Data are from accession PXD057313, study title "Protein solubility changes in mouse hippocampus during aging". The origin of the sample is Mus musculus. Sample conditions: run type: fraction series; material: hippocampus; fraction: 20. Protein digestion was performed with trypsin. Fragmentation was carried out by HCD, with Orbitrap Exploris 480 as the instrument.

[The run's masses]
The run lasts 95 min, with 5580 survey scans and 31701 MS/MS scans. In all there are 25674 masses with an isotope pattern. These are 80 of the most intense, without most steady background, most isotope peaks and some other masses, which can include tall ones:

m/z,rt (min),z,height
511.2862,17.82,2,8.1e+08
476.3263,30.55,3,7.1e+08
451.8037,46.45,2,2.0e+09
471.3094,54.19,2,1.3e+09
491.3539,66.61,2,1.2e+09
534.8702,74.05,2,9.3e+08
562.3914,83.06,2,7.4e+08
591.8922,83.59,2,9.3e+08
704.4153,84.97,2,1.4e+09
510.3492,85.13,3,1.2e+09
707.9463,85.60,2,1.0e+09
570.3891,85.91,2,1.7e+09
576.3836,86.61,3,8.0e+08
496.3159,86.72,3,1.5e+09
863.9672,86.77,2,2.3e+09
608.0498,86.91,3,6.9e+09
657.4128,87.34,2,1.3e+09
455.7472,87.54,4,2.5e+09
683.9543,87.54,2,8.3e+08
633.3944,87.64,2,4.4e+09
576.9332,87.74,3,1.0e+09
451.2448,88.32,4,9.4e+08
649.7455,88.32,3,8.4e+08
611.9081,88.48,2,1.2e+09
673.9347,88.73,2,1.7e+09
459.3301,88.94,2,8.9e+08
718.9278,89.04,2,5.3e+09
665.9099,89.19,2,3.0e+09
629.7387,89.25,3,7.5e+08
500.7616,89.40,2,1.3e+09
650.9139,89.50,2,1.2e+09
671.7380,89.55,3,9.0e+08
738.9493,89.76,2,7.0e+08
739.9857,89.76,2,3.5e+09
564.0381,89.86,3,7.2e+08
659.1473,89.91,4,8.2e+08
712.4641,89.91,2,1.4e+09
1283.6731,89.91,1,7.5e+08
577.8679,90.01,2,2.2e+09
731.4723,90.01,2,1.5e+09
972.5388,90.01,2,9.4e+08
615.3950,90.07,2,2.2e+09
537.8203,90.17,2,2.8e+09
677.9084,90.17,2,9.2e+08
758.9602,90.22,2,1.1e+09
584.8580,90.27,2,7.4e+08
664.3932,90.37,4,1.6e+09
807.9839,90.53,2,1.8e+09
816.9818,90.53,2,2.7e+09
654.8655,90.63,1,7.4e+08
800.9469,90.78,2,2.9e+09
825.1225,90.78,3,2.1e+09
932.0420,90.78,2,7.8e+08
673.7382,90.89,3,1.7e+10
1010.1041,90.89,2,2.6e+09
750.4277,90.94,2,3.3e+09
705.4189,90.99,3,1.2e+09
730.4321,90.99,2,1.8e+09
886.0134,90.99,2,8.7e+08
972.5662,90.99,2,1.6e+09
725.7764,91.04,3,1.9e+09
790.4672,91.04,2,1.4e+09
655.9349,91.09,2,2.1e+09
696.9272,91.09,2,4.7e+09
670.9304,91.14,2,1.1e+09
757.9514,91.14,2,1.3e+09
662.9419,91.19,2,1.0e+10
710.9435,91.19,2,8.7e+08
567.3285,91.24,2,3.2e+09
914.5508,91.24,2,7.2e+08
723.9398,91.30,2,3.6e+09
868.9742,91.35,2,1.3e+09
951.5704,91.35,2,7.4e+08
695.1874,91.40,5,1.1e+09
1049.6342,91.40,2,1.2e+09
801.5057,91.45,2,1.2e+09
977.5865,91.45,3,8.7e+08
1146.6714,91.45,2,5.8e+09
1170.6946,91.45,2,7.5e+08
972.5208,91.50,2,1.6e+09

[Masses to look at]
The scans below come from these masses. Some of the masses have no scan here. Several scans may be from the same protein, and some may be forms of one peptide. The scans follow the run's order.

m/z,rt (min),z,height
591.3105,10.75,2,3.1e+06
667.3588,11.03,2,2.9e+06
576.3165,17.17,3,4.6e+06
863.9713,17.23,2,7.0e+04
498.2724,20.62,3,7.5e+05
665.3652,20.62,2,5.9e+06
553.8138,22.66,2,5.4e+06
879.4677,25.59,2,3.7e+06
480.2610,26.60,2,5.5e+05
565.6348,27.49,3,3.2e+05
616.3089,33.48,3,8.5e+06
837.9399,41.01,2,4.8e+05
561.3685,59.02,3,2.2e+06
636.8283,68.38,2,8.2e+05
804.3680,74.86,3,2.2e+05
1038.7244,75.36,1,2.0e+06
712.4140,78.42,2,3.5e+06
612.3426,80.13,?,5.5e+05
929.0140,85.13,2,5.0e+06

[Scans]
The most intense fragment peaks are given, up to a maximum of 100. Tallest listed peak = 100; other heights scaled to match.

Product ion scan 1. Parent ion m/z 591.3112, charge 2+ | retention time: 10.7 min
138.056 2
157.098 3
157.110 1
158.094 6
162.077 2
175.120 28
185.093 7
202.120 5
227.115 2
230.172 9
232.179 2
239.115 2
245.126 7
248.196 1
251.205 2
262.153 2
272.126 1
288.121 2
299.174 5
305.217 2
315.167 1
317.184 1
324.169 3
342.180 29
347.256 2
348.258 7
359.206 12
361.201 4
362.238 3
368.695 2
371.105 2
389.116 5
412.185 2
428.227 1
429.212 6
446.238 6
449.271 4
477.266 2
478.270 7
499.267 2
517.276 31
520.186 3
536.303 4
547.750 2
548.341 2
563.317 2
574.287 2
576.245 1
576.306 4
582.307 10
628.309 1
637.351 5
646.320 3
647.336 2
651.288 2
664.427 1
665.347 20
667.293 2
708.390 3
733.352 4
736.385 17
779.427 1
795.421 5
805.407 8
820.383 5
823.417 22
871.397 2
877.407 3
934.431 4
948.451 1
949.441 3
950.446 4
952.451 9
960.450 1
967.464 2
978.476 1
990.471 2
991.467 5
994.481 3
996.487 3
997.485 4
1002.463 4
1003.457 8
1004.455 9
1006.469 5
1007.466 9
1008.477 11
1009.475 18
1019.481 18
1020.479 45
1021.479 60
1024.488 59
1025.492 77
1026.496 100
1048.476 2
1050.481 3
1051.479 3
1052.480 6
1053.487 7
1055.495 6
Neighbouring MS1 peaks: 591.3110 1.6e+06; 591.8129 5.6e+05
Rank 1: [TMTpro]-GSSEASPSR (confidence 0.99)
Peak assignments: y5 = 517.276 | y3-NH3 = 342.180 | y1 = 175.120 | b6 = 823.417 | b4 = 665.347 | b5 = 736.385 | y3 = 359.206 | p-H2O++ = 582.307 | b6-H2O = 805.407 | y2-NH3 = 245.126 | y4 = 446.238 | y1-NH3 = 158.094 | y4-NH3 = 429.212 | y8 = 820.383 | a6 = 795.421 | a4 = 637.351 | b2 = 449.271 | b3 = 536.303 | y7 = 733.352 | b1 = 362.238 | a5 = 708.390 | y6 = 646.320 | tag ion = 305.217 | b4-H2O = 647.336 | y5-H2O = 499.267 | int SEA = 288.121 | y2 = 262.153 | y1-H2O = 157.110 | y4-H2O = 428.227 | int SPS = 272.126 | y6-H2O = 628.309

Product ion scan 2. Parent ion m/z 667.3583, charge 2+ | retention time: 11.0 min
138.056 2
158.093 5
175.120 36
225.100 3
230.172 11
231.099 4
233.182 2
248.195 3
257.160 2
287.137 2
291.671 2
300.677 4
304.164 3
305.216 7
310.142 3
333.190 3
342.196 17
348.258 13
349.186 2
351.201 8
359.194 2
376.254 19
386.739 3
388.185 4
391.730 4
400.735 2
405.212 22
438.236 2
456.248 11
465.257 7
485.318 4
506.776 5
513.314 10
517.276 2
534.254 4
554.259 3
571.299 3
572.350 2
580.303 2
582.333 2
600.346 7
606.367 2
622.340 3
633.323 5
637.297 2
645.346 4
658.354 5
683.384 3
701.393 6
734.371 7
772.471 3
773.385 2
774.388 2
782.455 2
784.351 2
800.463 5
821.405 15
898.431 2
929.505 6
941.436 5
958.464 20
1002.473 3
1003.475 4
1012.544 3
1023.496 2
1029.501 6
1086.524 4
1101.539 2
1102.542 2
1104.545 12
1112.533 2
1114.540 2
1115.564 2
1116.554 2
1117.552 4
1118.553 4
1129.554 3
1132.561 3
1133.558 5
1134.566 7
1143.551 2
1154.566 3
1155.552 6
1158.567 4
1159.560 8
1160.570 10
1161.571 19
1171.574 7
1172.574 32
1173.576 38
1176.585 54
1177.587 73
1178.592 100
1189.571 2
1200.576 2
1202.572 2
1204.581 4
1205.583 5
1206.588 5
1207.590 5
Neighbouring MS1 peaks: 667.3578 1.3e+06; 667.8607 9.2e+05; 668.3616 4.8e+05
Rank 1: [TMTpro]-AHSTVETER (confidence 0.99)
Peak assignments: y1 = 175.120 | y3 = 405.212 | y8 = 958.464 | b1 = 376.254 | b4-H2O++ = 342.196 | y7 = 821.405 | a1 = 348.258 | b6-H2O++ = 456.248 | b2 = 513.314 | b4++ = 351.201 | y6 = 734.371 | b3 = 600.346 | tag ion = 305.216 | b6++ = 465.257 | b6 = 929.505 | b4 = 701.393 | b7-H2O++ = 506.776 | y8-NH3 = 941.436 | y1-NH3 = 158.093 | b5 = 800.463 | p-H2O++ = 658.354 | y5 = 633.323 | b5-H2O++ = 391.730 | y3-NH3 = 388.185 | a2 = 485.318 | y4 = 534.254 | b4-H2O = 683.384 | a5 = 772.471 | y2 = 304.164 | b7-H2O = 1012.544 | b8-H2O++ = 571.299 | y2-NH3 = 287.137 | b5++ = 400.735 | b5-H2O = 782.455 | b8++ = 580.303 | b3-H2O = 582.333 | a3 = 572.350

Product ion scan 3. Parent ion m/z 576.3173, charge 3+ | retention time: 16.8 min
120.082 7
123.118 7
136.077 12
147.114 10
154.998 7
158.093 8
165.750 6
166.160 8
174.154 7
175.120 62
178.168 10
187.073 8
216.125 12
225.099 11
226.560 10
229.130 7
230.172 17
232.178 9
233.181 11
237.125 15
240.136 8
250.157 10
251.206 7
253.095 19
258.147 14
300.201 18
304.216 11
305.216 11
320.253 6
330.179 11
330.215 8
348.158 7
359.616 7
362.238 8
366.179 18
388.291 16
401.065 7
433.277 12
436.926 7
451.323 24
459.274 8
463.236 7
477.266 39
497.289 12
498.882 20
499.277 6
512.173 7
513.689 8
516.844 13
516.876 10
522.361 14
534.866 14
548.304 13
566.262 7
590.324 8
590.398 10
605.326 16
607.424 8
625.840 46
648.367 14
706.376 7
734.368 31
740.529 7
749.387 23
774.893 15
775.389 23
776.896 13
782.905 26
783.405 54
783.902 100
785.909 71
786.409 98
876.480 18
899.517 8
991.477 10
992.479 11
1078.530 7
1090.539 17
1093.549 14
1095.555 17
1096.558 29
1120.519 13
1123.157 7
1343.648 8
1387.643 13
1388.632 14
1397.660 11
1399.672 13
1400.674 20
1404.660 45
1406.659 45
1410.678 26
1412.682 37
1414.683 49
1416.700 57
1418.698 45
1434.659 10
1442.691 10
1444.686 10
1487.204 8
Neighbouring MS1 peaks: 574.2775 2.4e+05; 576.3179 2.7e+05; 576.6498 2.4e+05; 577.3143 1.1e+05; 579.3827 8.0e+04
Rank 1: [TMTpro]-GDAGEQEEK[TMTpro]R (confidence 0.99)
Peak assignments: y1 = 175.120 | y8++ = 625.840 | b2 = 477.266 | b5 = 734.368 | b4 = 605.326 | b8 = 1120.519 | b3 = 548.304 | y5++ = 497.289 | tag ion = 305.216 | y2++ = 304.216 | b7 iso1 = 992.479 | b7 = 991.477 | y2-NH3 = 590.398 | b1 = 362.238 | y2 = 607.424 | y1-NH3 = 158.093 | y7++ = 590.324 | a5 = 706.376

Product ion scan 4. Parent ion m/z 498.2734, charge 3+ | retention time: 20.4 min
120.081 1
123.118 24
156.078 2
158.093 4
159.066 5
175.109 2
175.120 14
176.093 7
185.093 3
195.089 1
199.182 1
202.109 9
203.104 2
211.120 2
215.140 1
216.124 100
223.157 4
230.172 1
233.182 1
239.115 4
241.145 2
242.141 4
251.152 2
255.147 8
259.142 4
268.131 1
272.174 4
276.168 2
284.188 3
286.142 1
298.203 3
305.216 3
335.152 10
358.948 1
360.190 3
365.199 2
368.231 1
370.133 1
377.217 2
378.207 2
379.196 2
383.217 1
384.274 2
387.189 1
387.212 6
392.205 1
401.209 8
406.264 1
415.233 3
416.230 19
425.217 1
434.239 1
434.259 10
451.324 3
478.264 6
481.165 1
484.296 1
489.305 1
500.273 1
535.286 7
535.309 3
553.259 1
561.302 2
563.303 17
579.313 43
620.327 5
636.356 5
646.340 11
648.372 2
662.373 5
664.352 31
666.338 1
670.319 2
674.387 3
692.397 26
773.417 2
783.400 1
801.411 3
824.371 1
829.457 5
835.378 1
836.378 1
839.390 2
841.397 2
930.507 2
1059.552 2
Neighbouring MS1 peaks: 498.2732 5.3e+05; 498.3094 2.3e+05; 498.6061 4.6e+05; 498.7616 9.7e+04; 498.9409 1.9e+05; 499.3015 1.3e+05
Rank 1: [TMTpro]-EETHITTTTR (confidence 0.99)
Peak assignments: y5 = 579.313 | b3 = 664.352 | y6 = 692.397 | b2 = 563.303 | y1 = 175.120 | b3-H2O = 646.340 | b1 = 434.259 | b4++ = 401.209 | y4 = 478.264 | y7 = 829.457 | a3 = 636.356 | y1-NH3 = 158.093 | int HI-CO = 223.157 | y2-NH3 = 259.142 | int TH = 239.115 | y3-NH3 = 360.190 | b4 = 801.411 | y7++ = 415.233 | a2 = 535.309 | int TT-H2O = 185.093 | tag ion = 305.216 | y6-H2O = 674.387 | y5-H2O = 561.302 | a4 = 773.417 | int TT = 203.104 | y8 = 930.507 | int HI = 251.152 | int TH-CO = 211.120 | y3 = 377.217 | y9 = 1059.552 | int TT-CO = 175.109 | y2 = 276.168 | b4-H2O++ = 392.205 | a1 = 406.264 | b4-H2O = 783.400 | int IT = 215.140

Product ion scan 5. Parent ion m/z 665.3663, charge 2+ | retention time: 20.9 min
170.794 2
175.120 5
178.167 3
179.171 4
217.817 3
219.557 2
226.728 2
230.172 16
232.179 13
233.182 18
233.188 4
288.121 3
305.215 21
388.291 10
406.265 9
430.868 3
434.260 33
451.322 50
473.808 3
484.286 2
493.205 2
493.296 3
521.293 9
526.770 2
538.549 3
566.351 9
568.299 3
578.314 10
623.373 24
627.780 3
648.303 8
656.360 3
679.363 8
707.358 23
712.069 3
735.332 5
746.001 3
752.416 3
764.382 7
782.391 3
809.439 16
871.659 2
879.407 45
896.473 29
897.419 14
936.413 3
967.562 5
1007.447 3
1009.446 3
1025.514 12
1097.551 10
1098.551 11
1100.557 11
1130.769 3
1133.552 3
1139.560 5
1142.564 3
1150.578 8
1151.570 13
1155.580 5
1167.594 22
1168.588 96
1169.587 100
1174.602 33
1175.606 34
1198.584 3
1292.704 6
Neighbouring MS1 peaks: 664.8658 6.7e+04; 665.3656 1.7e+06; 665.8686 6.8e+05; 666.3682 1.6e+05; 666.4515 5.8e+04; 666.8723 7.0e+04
Rank 1: [TMTpro]-ESGEGDK[TMTpro] (confidence 0.99)
Peak assignments: y1 = 451.322 | b6 = 879.407 | b1 = 434.260 | y6 = 896.473 | y3 = 623.373 | b4 = 707.358 | tag ion = 305.215 | y5 = 809.439 | b3 = 578.314 | y2 = 566.351 | a1 = 406.265 | b2 = 521.293 | a4 = 679.363 | b5 = 764.382 | p-H2O++ = 656.360 | y4 = 752.416 | a2 = 493.296

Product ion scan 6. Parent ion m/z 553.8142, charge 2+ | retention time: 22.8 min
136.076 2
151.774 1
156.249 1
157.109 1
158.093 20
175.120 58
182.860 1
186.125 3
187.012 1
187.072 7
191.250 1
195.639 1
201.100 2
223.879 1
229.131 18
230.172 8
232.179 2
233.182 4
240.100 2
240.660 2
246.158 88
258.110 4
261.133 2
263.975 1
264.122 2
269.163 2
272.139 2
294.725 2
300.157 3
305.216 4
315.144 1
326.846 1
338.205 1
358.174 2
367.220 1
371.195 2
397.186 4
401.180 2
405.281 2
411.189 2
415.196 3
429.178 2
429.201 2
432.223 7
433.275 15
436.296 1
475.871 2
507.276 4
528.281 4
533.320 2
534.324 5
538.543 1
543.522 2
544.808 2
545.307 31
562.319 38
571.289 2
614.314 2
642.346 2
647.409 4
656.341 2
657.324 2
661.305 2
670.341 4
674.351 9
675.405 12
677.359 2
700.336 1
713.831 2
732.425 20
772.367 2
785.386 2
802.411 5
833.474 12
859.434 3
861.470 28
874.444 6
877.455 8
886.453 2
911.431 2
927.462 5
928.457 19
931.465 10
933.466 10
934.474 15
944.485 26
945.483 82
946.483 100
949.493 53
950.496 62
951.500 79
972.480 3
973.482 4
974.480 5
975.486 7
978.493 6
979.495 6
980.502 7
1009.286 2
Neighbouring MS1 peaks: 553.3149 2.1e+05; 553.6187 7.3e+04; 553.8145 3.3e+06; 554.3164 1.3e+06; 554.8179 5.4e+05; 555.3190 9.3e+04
Rank 1: [TMTpro]-QELGEAR (confidence 0.99)
Peak assignments: y2 = 246.158 | y1 = 175.120 | b2 = 562.319 | y5 = 545.307 | b5 = 861.470 | b4 = 732.425 | y1-NH3 = 158.093 | y2-NH3 = 229.131 | b1 = 433.275 | b3 = 675.405 | a5 = 833.474 | y6 = 674.351 | y4 = 432.223 | a2 = 534.324 | y5-NH3 = 528.281 | a3 = 647.409 | int GEA = 258.110 | tag ion = 305.216 | int ELG = 300.157 | y4-NH3 = 415.196 | y6-H2O = 656.341 | y3-NH3 = 358.174 | a1 = 405.281 | int ELGE = 429.201 | int GEA-H2O = 240.100 | y6-NH3 = 657.324 | p-H2O++ = 544.808 | int LGEA = 371.195 | y1-H2O = 157.109

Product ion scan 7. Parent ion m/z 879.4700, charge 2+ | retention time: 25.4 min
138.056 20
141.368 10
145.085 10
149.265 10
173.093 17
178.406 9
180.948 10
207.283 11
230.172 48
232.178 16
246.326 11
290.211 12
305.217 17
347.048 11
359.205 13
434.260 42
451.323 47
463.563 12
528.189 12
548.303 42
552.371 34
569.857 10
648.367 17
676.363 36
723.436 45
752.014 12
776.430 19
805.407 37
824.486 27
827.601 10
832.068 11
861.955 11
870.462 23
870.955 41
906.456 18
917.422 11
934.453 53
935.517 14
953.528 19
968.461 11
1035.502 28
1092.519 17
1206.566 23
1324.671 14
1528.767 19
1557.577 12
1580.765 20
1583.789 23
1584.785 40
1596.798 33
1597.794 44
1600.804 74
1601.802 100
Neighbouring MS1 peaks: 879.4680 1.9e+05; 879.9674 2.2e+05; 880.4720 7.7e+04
Rank 1: [TMTpro]-ENQEETGNTK[TMTpro] (confidence 0.99)
Peak assignments: b5 = 934.453 | y1 = 451.323 | y4 = 723.436 | b1 = 434.260 | b2 = 548.303 | p-NH3++ = 870.955 | b4 = 805.407 | b3 = 676.363 | y2 = 552.371 | b6 = 1035.502 | y5 = 824.486 | p-H2O++ = 870.462 | b8 = 1206.566 | y6 = 953.528 | a5 = 906.456 | b7 = 1092.519 | a3 = 648.367 | tag ion = 305.217 | y9 = 1324.671 | y6-H2O = 935.517 | b5-NH3 = 917.422

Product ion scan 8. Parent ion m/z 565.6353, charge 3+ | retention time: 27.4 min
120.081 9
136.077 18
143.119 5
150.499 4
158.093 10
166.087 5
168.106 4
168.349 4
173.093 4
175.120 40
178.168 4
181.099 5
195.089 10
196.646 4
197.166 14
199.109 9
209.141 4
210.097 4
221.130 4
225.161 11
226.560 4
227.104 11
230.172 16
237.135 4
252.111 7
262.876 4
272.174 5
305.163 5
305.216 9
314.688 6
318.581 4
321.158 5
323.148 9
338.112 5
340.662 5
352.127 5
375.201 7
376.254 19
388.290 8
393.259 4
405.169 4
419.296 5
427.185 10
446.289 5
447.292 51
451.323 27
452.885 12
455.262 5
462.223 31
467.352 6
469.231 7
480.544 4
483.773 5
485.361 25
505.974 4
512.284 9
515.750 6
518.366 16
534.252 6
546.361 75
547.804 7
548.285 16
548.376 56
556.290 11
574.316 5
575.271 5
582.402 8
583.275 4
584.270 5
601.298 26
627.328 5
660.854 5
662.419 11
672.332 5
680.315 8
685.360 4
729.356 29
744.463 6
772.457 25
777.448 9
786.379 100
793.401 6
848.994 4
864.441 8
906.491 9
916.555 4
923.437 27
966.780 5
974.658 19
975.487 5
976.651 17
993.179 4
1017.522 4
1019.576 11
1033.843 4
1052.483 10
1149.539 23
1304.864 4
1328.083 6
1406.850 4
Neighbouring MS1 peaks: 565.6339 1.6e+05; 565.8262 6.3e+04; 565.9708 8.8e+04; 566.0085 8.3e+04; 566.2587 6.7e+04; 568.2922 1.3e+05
Rank 1: [TMTpro]-AAVPEHGGAPEAER (confidence 0.99)
Peak assignments: y8 = 786.379 | b3 = 546.361 | b2 = 447.292 | y1 = 175.120 | y9++ = 462.223 | y7 = 729.356 | y9 = 923.437 | y5 = 601.298 | b5 = 772.457 | y11 = 1149.539 | b1 = 376.254 | a3 = 518.366 | int PE = 227.104 | y10 = 1052.483 | int HG = 195.089 | y1-NH3 = 158.093 | int PEAE = 427.185 | b8++ = 512.284 | tag ion = 305.216 | int PE-CO = 199.109 | int HGGA = 323.148 | b9++ = 547.804 | int HGG = 252.111 | y3 = 375.201 | a5 = 744.463 | b6++ = 455.262 | y6 = 672.332 | a2 = 419.296 | y5-NH3 = 584.270 | b11++ = 660.854 | y11++ = 575.271 | b7++ = 483.773

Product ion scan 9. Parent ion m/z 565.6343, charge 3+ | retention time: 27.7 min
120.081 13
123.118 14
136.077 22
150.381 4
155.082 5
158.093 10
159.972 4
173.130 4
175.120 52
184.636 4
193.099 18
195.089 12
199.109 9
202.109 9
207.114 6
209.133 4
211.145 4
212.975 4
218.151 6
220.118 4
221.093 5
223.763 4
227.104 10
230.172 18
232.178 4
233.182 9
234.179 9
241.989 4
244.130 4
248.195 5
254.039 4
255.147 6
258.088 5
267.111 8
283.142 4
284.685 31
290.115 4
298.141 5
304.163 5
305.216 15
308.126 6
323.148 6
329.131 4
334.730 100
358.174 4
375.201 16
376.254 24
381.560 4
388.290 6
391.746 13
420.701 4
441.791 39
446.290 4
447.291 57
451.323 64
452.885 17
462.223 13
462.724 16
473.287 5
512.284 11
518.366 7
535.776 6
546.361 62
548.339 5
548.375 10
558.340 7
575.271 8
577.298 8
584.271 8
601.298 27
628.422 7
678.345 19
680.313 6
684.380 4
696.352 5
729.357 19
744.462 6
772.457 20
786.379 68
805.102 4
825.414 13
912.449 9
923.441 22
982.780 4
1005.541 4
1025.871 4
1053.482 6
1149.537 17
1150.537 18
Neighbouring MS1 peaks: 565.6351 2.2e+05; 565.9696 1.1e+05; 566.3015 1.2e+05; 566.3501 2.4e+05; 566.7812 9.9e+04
Same precursor as scan 8 and at about the same time. Recurring here: that scan's y3, y5, y7, y8, y9, y9++, y11 and y11++.
Rank 1: [TMTpro]-AAVPEHGGAPEAER (confidence 0.99)
Peak assignments: y8 = 786.379 | b3 = 546.361 | b2 = 447.291 | y1 = 175.120 | y5 = 601.298 | b1 = 376.254 | y9 = 923.441 | b5 = 772.457 | y7 = 729.357 | y11 iso1 = 1150.537 | y11 = 1149.537 | y3 = 375.201 | tag ion = 305.216 | y9++ = 462.223 | b8++ = 512.284 | y1-NH3 = 158.093 | y11++ = 575.271 | y5-NH3 = 584.271 | a3 = 518.366 | a5 = 744.462 | int HGGA = 323.148 | y2 = 304.163 | int APE = 298.141 | b8-H2O = 1005.541 | y3-NH3 = 358.174 | int GGAP = 283.142

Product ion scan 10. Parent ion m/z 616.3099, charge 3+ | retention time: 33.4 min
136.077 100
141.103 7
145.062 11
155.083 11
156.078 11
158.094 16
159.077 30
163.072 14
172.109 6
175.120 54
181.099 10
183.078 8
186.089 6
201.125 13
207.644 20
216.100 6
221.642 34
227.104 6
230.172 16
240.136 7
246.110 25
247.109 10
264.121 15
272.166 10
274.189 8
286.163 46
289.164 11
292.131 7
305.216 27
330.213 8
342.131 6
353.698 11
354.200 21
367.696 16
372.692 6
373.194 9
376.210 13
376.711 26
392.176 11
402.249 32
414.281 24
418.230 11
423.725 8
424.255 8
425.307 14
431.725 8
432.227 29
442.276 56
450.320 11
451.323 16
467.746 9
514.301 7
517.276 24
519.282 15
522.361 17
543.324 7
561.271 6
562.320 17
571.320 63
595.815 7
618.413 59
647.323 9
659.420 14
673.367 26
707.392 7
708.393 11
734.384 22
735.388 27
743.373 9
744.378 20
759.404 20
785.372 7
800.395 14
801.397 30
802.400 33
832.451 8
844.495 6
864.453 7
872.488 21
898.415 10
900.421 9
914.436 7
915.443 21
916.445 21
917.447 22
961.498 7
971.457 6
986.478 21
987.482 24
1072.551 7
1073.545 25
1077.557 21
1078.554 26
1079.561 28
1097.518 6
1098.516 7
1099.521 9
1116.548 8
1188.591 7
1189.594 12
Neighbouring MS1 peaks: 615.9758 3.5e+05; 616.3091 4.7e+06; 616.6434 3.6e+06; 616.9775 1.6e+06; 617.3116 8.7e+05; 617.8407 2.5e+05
Rank 1: [TMTpro]-HEYQANGPEDLNR (confidence 0.99)
Peak assignments: Imm-Y = 136.077 | b2 = 571.320 | b1 = 442.276 | y1 = 175.120 | b2++ = 286.163 | b1++ = 221.642 | y3 = 402.249 | tag ion = 305.216 | a1 = 414.281 | y4 = 517.276 | b3 = 734.384 | b3++ = 367.696 | y1-NH3 = 158.094 | y7 = 800.395 | y2 = 289.164 | y6 = 743.373 | b4++ = 431.725 | y8 = 914.436 | a2 = 543.324 | int PED = 342.131

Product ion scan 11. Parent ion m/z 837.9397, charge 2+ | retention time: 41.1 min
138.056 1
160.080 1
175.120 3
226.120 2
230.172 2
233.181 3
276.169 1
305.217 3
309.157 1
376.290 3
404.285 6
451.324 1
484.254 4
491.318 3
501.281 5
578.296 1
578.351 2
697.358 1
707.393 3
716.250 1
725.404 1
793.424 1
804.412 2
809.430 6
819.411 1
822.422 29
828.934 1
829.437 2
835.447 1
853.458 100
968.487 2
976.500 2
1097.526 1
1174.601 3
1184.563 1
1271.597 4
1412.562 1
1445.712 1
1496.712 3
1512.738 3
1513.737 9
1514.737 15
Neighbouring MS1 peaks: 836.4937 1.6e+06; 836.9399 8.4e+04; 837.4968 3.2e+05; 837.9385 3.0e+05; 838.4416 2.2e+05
Rank 1: [TMTpro]-VSSEDPGPTPQTR (confidence 0.99)
Peak assignments: y8 = 853.458 | b5 = 822.422 | b1 = 404.285 | y4 = 501.281 | y4-NH3 = 484.254 | y12 = 1271.597 | y1 = 175.120 | a1 = 376.290 | b4 = 707.393 | tag ion = 305.217 | b9 = 1174.601 | b2 = 491.318 | int PQ = 226.120 | y9 = 968.487 | p-H2O++ iso1 = 829.437 | b3 = 578.351 | b7 = 976.500 | b5-H2O = 804.412 | y8-H2O = 835.447 | y11 = 1184.563 | int PGPTPQ = 578.296 | p-H2O++ = 828.934 | y10 = 1097.526 | y2 = 276.169

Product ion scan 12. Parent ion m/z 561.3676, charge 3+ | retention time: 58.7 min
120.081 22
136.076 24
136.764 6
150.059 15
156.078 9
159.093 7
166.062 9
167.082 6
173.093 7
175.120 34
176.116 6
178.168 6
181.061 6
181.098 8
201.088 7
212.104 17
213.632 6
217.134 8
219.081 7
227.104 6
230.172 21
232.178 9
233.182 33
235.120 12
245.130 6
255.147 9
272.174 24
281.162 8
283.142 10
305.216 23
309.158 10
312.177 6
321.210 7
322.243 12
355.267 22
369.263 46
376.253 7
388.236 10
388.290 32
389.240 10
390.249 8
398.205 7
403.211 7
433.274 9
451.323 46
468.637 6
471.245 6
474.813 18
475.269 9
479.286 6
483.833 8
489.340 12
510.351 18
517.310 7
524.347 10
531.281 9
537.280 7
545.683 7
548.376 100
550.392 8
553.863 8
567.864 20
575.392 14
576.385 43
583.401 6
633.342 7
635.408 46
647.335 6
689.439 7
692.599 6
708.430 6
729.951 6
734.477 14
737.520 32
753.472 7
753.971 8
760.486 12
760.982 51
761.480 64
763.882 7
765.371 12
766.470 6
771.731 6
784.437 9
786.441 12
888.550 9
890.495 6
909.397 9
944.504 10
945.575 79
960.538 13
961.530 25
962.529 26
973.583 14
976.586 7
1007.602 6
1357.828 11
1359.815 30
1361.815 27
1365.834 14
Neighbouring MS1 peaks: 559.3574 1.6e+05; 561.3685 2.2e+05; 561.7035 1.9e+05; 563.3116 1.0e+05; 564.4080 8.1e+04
Rank 1: [TMTpro]-K[TMTpro]PNVSPK[TMTpro] (confidence 0.95)
Peak assignments: y2 = 548.376 | y6 = 945.575 | y3 = 635.408 | b1++ = 369.263 | y1 = 451.323 | b1 = 737.520 | tag ion = 305.216 | b5++ = 567.864 | b3++ = 474.813 | y4 = 734.477 | b4++ = 524.347 | int PNVS = 398.205

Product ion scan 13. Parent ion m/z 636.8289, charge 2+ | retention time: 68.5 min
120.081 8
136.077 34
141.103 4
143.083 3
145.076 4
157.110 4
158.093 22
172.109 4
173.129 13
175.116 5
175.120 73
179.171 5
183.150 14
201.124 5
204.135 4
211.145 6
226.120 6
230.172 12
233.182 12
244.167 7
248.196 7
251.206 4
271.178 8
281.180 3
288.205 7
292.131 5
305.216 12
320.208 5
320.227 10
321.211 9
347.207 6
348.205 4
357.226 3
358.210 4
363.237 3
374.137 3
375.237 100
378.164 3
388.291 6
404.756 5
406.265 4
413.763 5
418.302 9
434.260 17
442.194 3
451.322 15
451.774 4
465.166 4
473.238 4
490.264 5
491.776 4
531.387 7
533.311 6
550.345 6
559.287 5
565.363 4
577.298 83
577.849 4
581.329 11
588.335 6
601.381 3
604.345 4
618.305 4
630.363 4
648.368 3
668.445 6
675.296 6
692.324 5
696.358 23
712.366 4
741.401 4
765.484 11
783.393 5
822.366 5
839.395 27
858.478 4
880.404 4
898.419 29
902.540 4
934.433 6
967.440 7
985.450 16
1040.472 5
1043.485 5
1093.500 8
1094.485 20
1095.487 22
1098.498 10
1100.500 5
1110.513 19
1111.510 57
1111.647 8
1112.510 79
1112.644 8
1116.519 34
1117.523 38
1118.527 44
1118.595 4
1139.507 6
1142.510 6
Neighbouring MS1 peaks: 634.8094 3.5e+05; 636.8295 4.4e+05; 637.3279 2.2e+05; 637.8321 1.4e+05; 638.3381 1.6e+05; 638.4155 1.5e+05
Rank 1: [TMTpro]-EFDSDSLR (confidence 0.99)
Peak assignments: y3 = 375.237 | y5 = 577.298 | y1 = 175.120 | b5 = 898.419 | y7 = 839.395 | b3 = 696.358 | y1-NH3 = 158.093 | b1 = 434.260 | b6 = 985.450 | tag ion = 305.216 | b2 = 581.329 | y2-NH3 = 271.178 | Imm-F = 120.081 | b6-H2O = 967.440 | y2 = 288.205 | y6-NH3 = 675.296 | y4 = 490.264 | y5-H2O = 559.287 | y7-NH3 = 822.366 | y6 = 692.324 | b4 = 783.393 | int FDSD = 465.166 | y4-NH3 = 473.238 | a1 = 406.265 | y3-NH3 = 358.210 | b5-H2O = 880.404 | y1-H2O = 157.110 | y3-H2O = 357.226

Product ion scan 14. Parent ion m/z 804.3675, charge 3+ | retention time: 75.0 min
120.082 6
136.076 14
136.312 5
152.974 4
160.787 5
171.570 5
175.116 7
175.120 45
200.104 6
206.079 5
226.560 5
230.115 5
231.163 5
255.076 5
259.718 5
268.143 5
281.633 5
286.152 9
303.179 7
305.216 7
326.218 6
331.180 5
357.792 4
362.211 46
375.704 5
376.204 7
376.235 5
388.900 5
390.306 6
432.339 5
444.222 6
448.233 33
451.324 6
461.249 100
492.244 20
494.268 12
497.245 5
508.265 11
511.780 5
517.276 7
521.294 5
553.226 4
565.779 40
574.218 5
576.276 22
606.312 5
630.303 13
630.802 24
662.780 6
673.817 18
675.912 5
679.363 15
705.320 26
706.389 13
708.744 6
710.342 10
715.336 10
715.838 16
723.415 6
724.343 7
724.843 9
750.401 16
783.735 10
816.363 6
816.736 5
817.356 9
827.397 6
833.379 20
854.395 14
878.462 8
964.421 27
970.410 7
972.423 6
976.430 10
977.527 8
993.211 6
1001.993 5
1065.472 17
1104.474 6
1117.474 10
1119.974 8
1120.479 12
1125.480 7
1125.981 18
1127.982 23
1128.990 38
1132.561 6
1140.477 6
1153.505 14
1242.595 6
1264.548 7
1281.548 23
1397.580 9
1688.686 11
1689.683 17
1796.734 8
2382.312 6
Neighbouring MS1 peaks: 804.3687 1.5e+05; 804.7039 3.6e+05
Rank 1: [TMTpro]-RFDYEDESTMQEDGTQR (confidence 0.99)
Peak assignments: y4 = 461.249 | b3++ = 362.211 | y1 = 175.120 | b6++ = 565.779 | y8 = 964.421 | y6 = 705.320 | y11 = 1281.548 | y5 = 576.276 | y7 = 833.379 | b8++ = 673.817 | y14 iso1 = 1689.683 | y9 = 1065.472 | b9-H2O++ iso1 = 715.838 | Imm-Y = 136.076 | b7++ = 630.303 | b3-NH3 = 706.389 | b5++ = 508.265 | y14 = 1688.686 | b9-H2O++ = 715.336 | b9++ iso1 = 724.843 | y2-NH3 = 286.152 | y2 = 303.179 | b9++ = 724.343 | tag ion = 305.216 | b3 = 723.415 | y4-NH3 = 444.222 | Imm-F = 120.082 | b1++ = 231.163 | int TQ = 230.115

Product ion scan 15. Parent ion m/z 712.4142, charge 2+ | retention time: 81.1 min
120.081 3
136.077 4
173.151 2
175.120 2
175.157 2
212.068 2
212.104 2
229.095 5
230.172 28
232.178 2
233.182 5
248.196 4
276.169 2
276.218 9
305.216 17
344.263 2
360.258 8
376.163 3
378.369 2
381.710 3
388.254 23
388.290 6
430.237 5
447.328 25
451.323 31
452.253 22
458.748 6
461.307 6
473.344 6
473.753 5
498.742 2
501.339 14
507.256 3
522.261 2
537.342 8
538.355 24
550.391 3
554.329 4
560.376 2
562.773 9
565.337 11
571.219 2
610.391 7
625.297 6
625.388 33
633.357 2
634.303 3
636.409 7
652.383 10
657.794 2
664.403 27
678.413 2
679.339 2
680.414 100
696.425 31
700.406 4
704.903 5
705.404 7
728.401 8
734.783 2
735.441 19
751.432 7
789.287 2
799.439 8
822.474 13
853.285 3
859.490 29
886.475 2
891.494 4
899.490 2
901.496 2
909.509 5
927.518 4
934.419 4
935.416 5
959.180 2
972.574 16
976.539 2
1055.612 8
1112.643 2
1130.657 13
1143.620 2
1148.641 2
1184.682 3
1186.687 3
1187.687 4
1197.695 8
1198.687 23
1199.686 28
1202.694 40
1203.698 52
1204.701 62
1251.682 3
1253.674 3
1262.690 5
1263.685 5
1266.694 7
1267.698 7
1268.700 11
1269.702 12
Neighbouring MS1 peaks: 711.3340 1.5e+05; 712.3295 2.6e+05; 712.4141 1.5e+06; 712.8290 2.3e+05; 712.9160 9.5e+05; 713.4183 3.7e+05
Rank 1: [TMTpro]-M[Oxidation]IYASSK[TMTpro] (confidence 0.99)
Peak assignments: p-CH4SO++ = 680.414 | y3 = 625.388 | y1 = 451.323 | y4 = 696.425 | y5 = 859.490 | b3-CH4SO = 664.403 | y2 = 538.355 | b1 = 452.253 | b4-CH4SO = 735.441 | tag ion = 305.216 | y6 = 972.574 | b2-CH4SO = 501.339 | b5-CH4SO = 822.474 | b2 = 565.337 | b4 = 799.439 | b3 = 728.401 | a2 = 537.342 | b6-CH4SO = 909.509 | Imm-Y = 136.077 | a3 = 700.406 | b5 = 886.475 | y4-H2O = 678.413

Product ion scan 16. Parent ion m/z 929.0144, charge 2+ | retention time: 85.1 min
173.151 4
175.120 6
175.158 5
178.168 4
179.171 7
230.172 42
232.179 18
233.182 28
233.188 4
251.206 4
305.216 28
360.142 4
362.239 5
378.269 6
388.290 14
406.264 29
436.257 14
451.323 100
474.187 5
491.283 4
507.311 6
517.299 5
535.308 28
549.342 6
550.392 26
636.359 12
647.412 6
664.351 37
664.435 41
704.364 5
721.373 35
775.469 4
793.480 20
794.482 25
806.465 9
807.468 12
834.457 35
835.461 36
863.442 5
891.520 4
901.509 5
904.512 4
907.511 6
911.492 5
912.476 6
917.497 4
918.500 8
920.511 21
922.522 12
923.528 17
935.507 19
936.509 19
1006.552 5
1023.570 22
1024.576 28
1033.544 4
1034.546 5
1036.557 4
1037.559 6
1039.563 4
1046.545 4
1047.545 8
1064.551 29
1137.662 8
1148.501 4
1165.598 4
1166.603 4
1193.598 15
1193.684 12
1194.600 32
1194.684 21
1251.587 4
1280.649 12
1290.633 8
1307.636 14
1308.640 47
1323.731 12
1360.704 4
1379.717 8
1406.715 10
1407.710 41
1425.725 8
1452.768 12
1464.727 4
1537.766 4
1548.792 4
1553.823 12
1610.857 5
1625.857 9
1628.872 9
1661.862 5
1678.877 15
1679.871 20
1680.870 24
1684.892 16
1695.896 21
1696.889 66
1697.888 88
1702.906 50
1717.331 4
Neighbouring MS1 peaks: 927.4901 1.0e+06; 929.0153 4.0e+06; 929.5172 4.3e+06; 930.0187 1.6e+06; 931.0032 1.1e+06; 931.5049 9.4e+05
Rank 1: [TMTpro]-TEEGLTEENVK[TMTpro] (confidence 0.99)
Peak assignments: y1 = 451.323 | y3 = 664.435 | b3 = 664.351 | b5 iso1 = 835.461 | b5 = 834.457 | b4 = 721.373 | b7 = 1064.551 | b1 = 406.264 | y6 iso1 = 1024.576 | tag ion = 305.216 | b2 = 535.308 | y2 = 550.392 | y6 = 1023.570 | y4 = 793.480 | b6 iso1 = 936.509 | b6 = 935.507 | b8 = 1193.598 | b9 = 1307.636 | y5 = 922.522 | y8 = 1193.684 | a3 = 636.359 | b10 = 1406.715 | a5 = 806.465 | y3-NH3 = 647.412 | a6 = 907.511 | a2 = 507.311 | a1 = 378.269 | a7 iso1 = 1037.559 | int TEEN = 474.187 | y6-NH3 = 1006.552 | b2-H2O = 517.299 | a8 iso1 = 1166.603 | a7 = 1036.557 | int TEE = 360.142 | a8 = 1165.598 | b6-H2O = 917.497 | y4-H2O = 775.469 | y5-H2O = 904.512 | b7-H2O = 1046.545

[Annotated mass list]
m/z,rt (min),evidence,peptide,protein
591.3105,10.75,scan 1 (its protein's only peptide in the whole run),[TMTpro]-GSSEASPSR,Cacng8 (rests on one peptide)
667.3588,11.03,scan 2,[TMTpro]-AHSTVETER,Dmxl2
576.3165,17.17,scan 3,[TMTpro]-GDAGEQEEK[TMTpro]R,Kiaa0513
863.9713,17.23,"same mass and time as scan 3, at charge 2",[TMTpro]-GDAGEQEEK[TMTpro]R,Kiaa0513
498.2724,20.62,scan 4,[TMTpro]-EETHITTTTR,Ank3
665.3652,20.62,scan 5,[TMTpro]-ESGEGDK[TMTpro],Kif21a
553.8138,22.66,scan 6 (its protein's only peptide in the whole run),[TMTpro]-QELGEAR,Pfdn6 (rests on one peptide)
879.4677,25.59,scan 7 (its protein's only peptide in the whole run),[TMTpro]-ENQEETGNTK[TMTpro],Ermn (rests on one peptide)
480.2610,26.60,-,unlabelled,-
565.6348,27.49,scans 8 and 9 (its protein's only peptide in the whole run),[TMTpro]-AAVPEHGGAPEAER,Klf9 (rests on one peptide)
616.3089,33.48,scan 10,[TMTpro]-HEYQANGPEDLNR,Dstn
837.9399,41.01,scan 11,[TMTpro]-VSSEDPGPTPQTR,Skt
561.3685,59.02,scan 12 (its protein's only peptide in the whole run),[TMTpro]-K[TMTpro]PNVSPK[TMTpro],Lyar (rests on one peptide)
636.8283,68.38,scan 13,[TMTpro]-EFDSDSLR,Ank3
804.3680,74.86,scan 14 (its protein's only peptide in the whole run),[TMTpro]-RFDYEDESTMQEDGTQR,Nectin3 (or a close relative) (rests on one peptide)
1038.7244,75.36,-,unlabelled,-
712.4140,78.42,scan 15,[TMTpro]-M[Oxidation]IYASSK[TMTpro],Dstn (or a close relative)
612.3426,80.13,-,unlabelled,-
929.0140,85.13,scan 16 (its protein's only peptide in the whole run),[TMTpro]-TEEGLTEENVK[TMTpro],Trpc4 (rests on one peptide)

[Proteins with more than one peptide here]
- Scans 4 and 13: 2 peptides of 480-kDa ankyrinG (Ank3, W6PPR4). These scans cover residues 954-961 and 2232-2241 of its 4332 residues.
- Scans 10 and 15: 2 peptides of Destrin (Dstn, Q9R0P5). These scans cover residues 115-121 and 133-145 of its 165 residues. 1 of the peptides could also come from a close relative.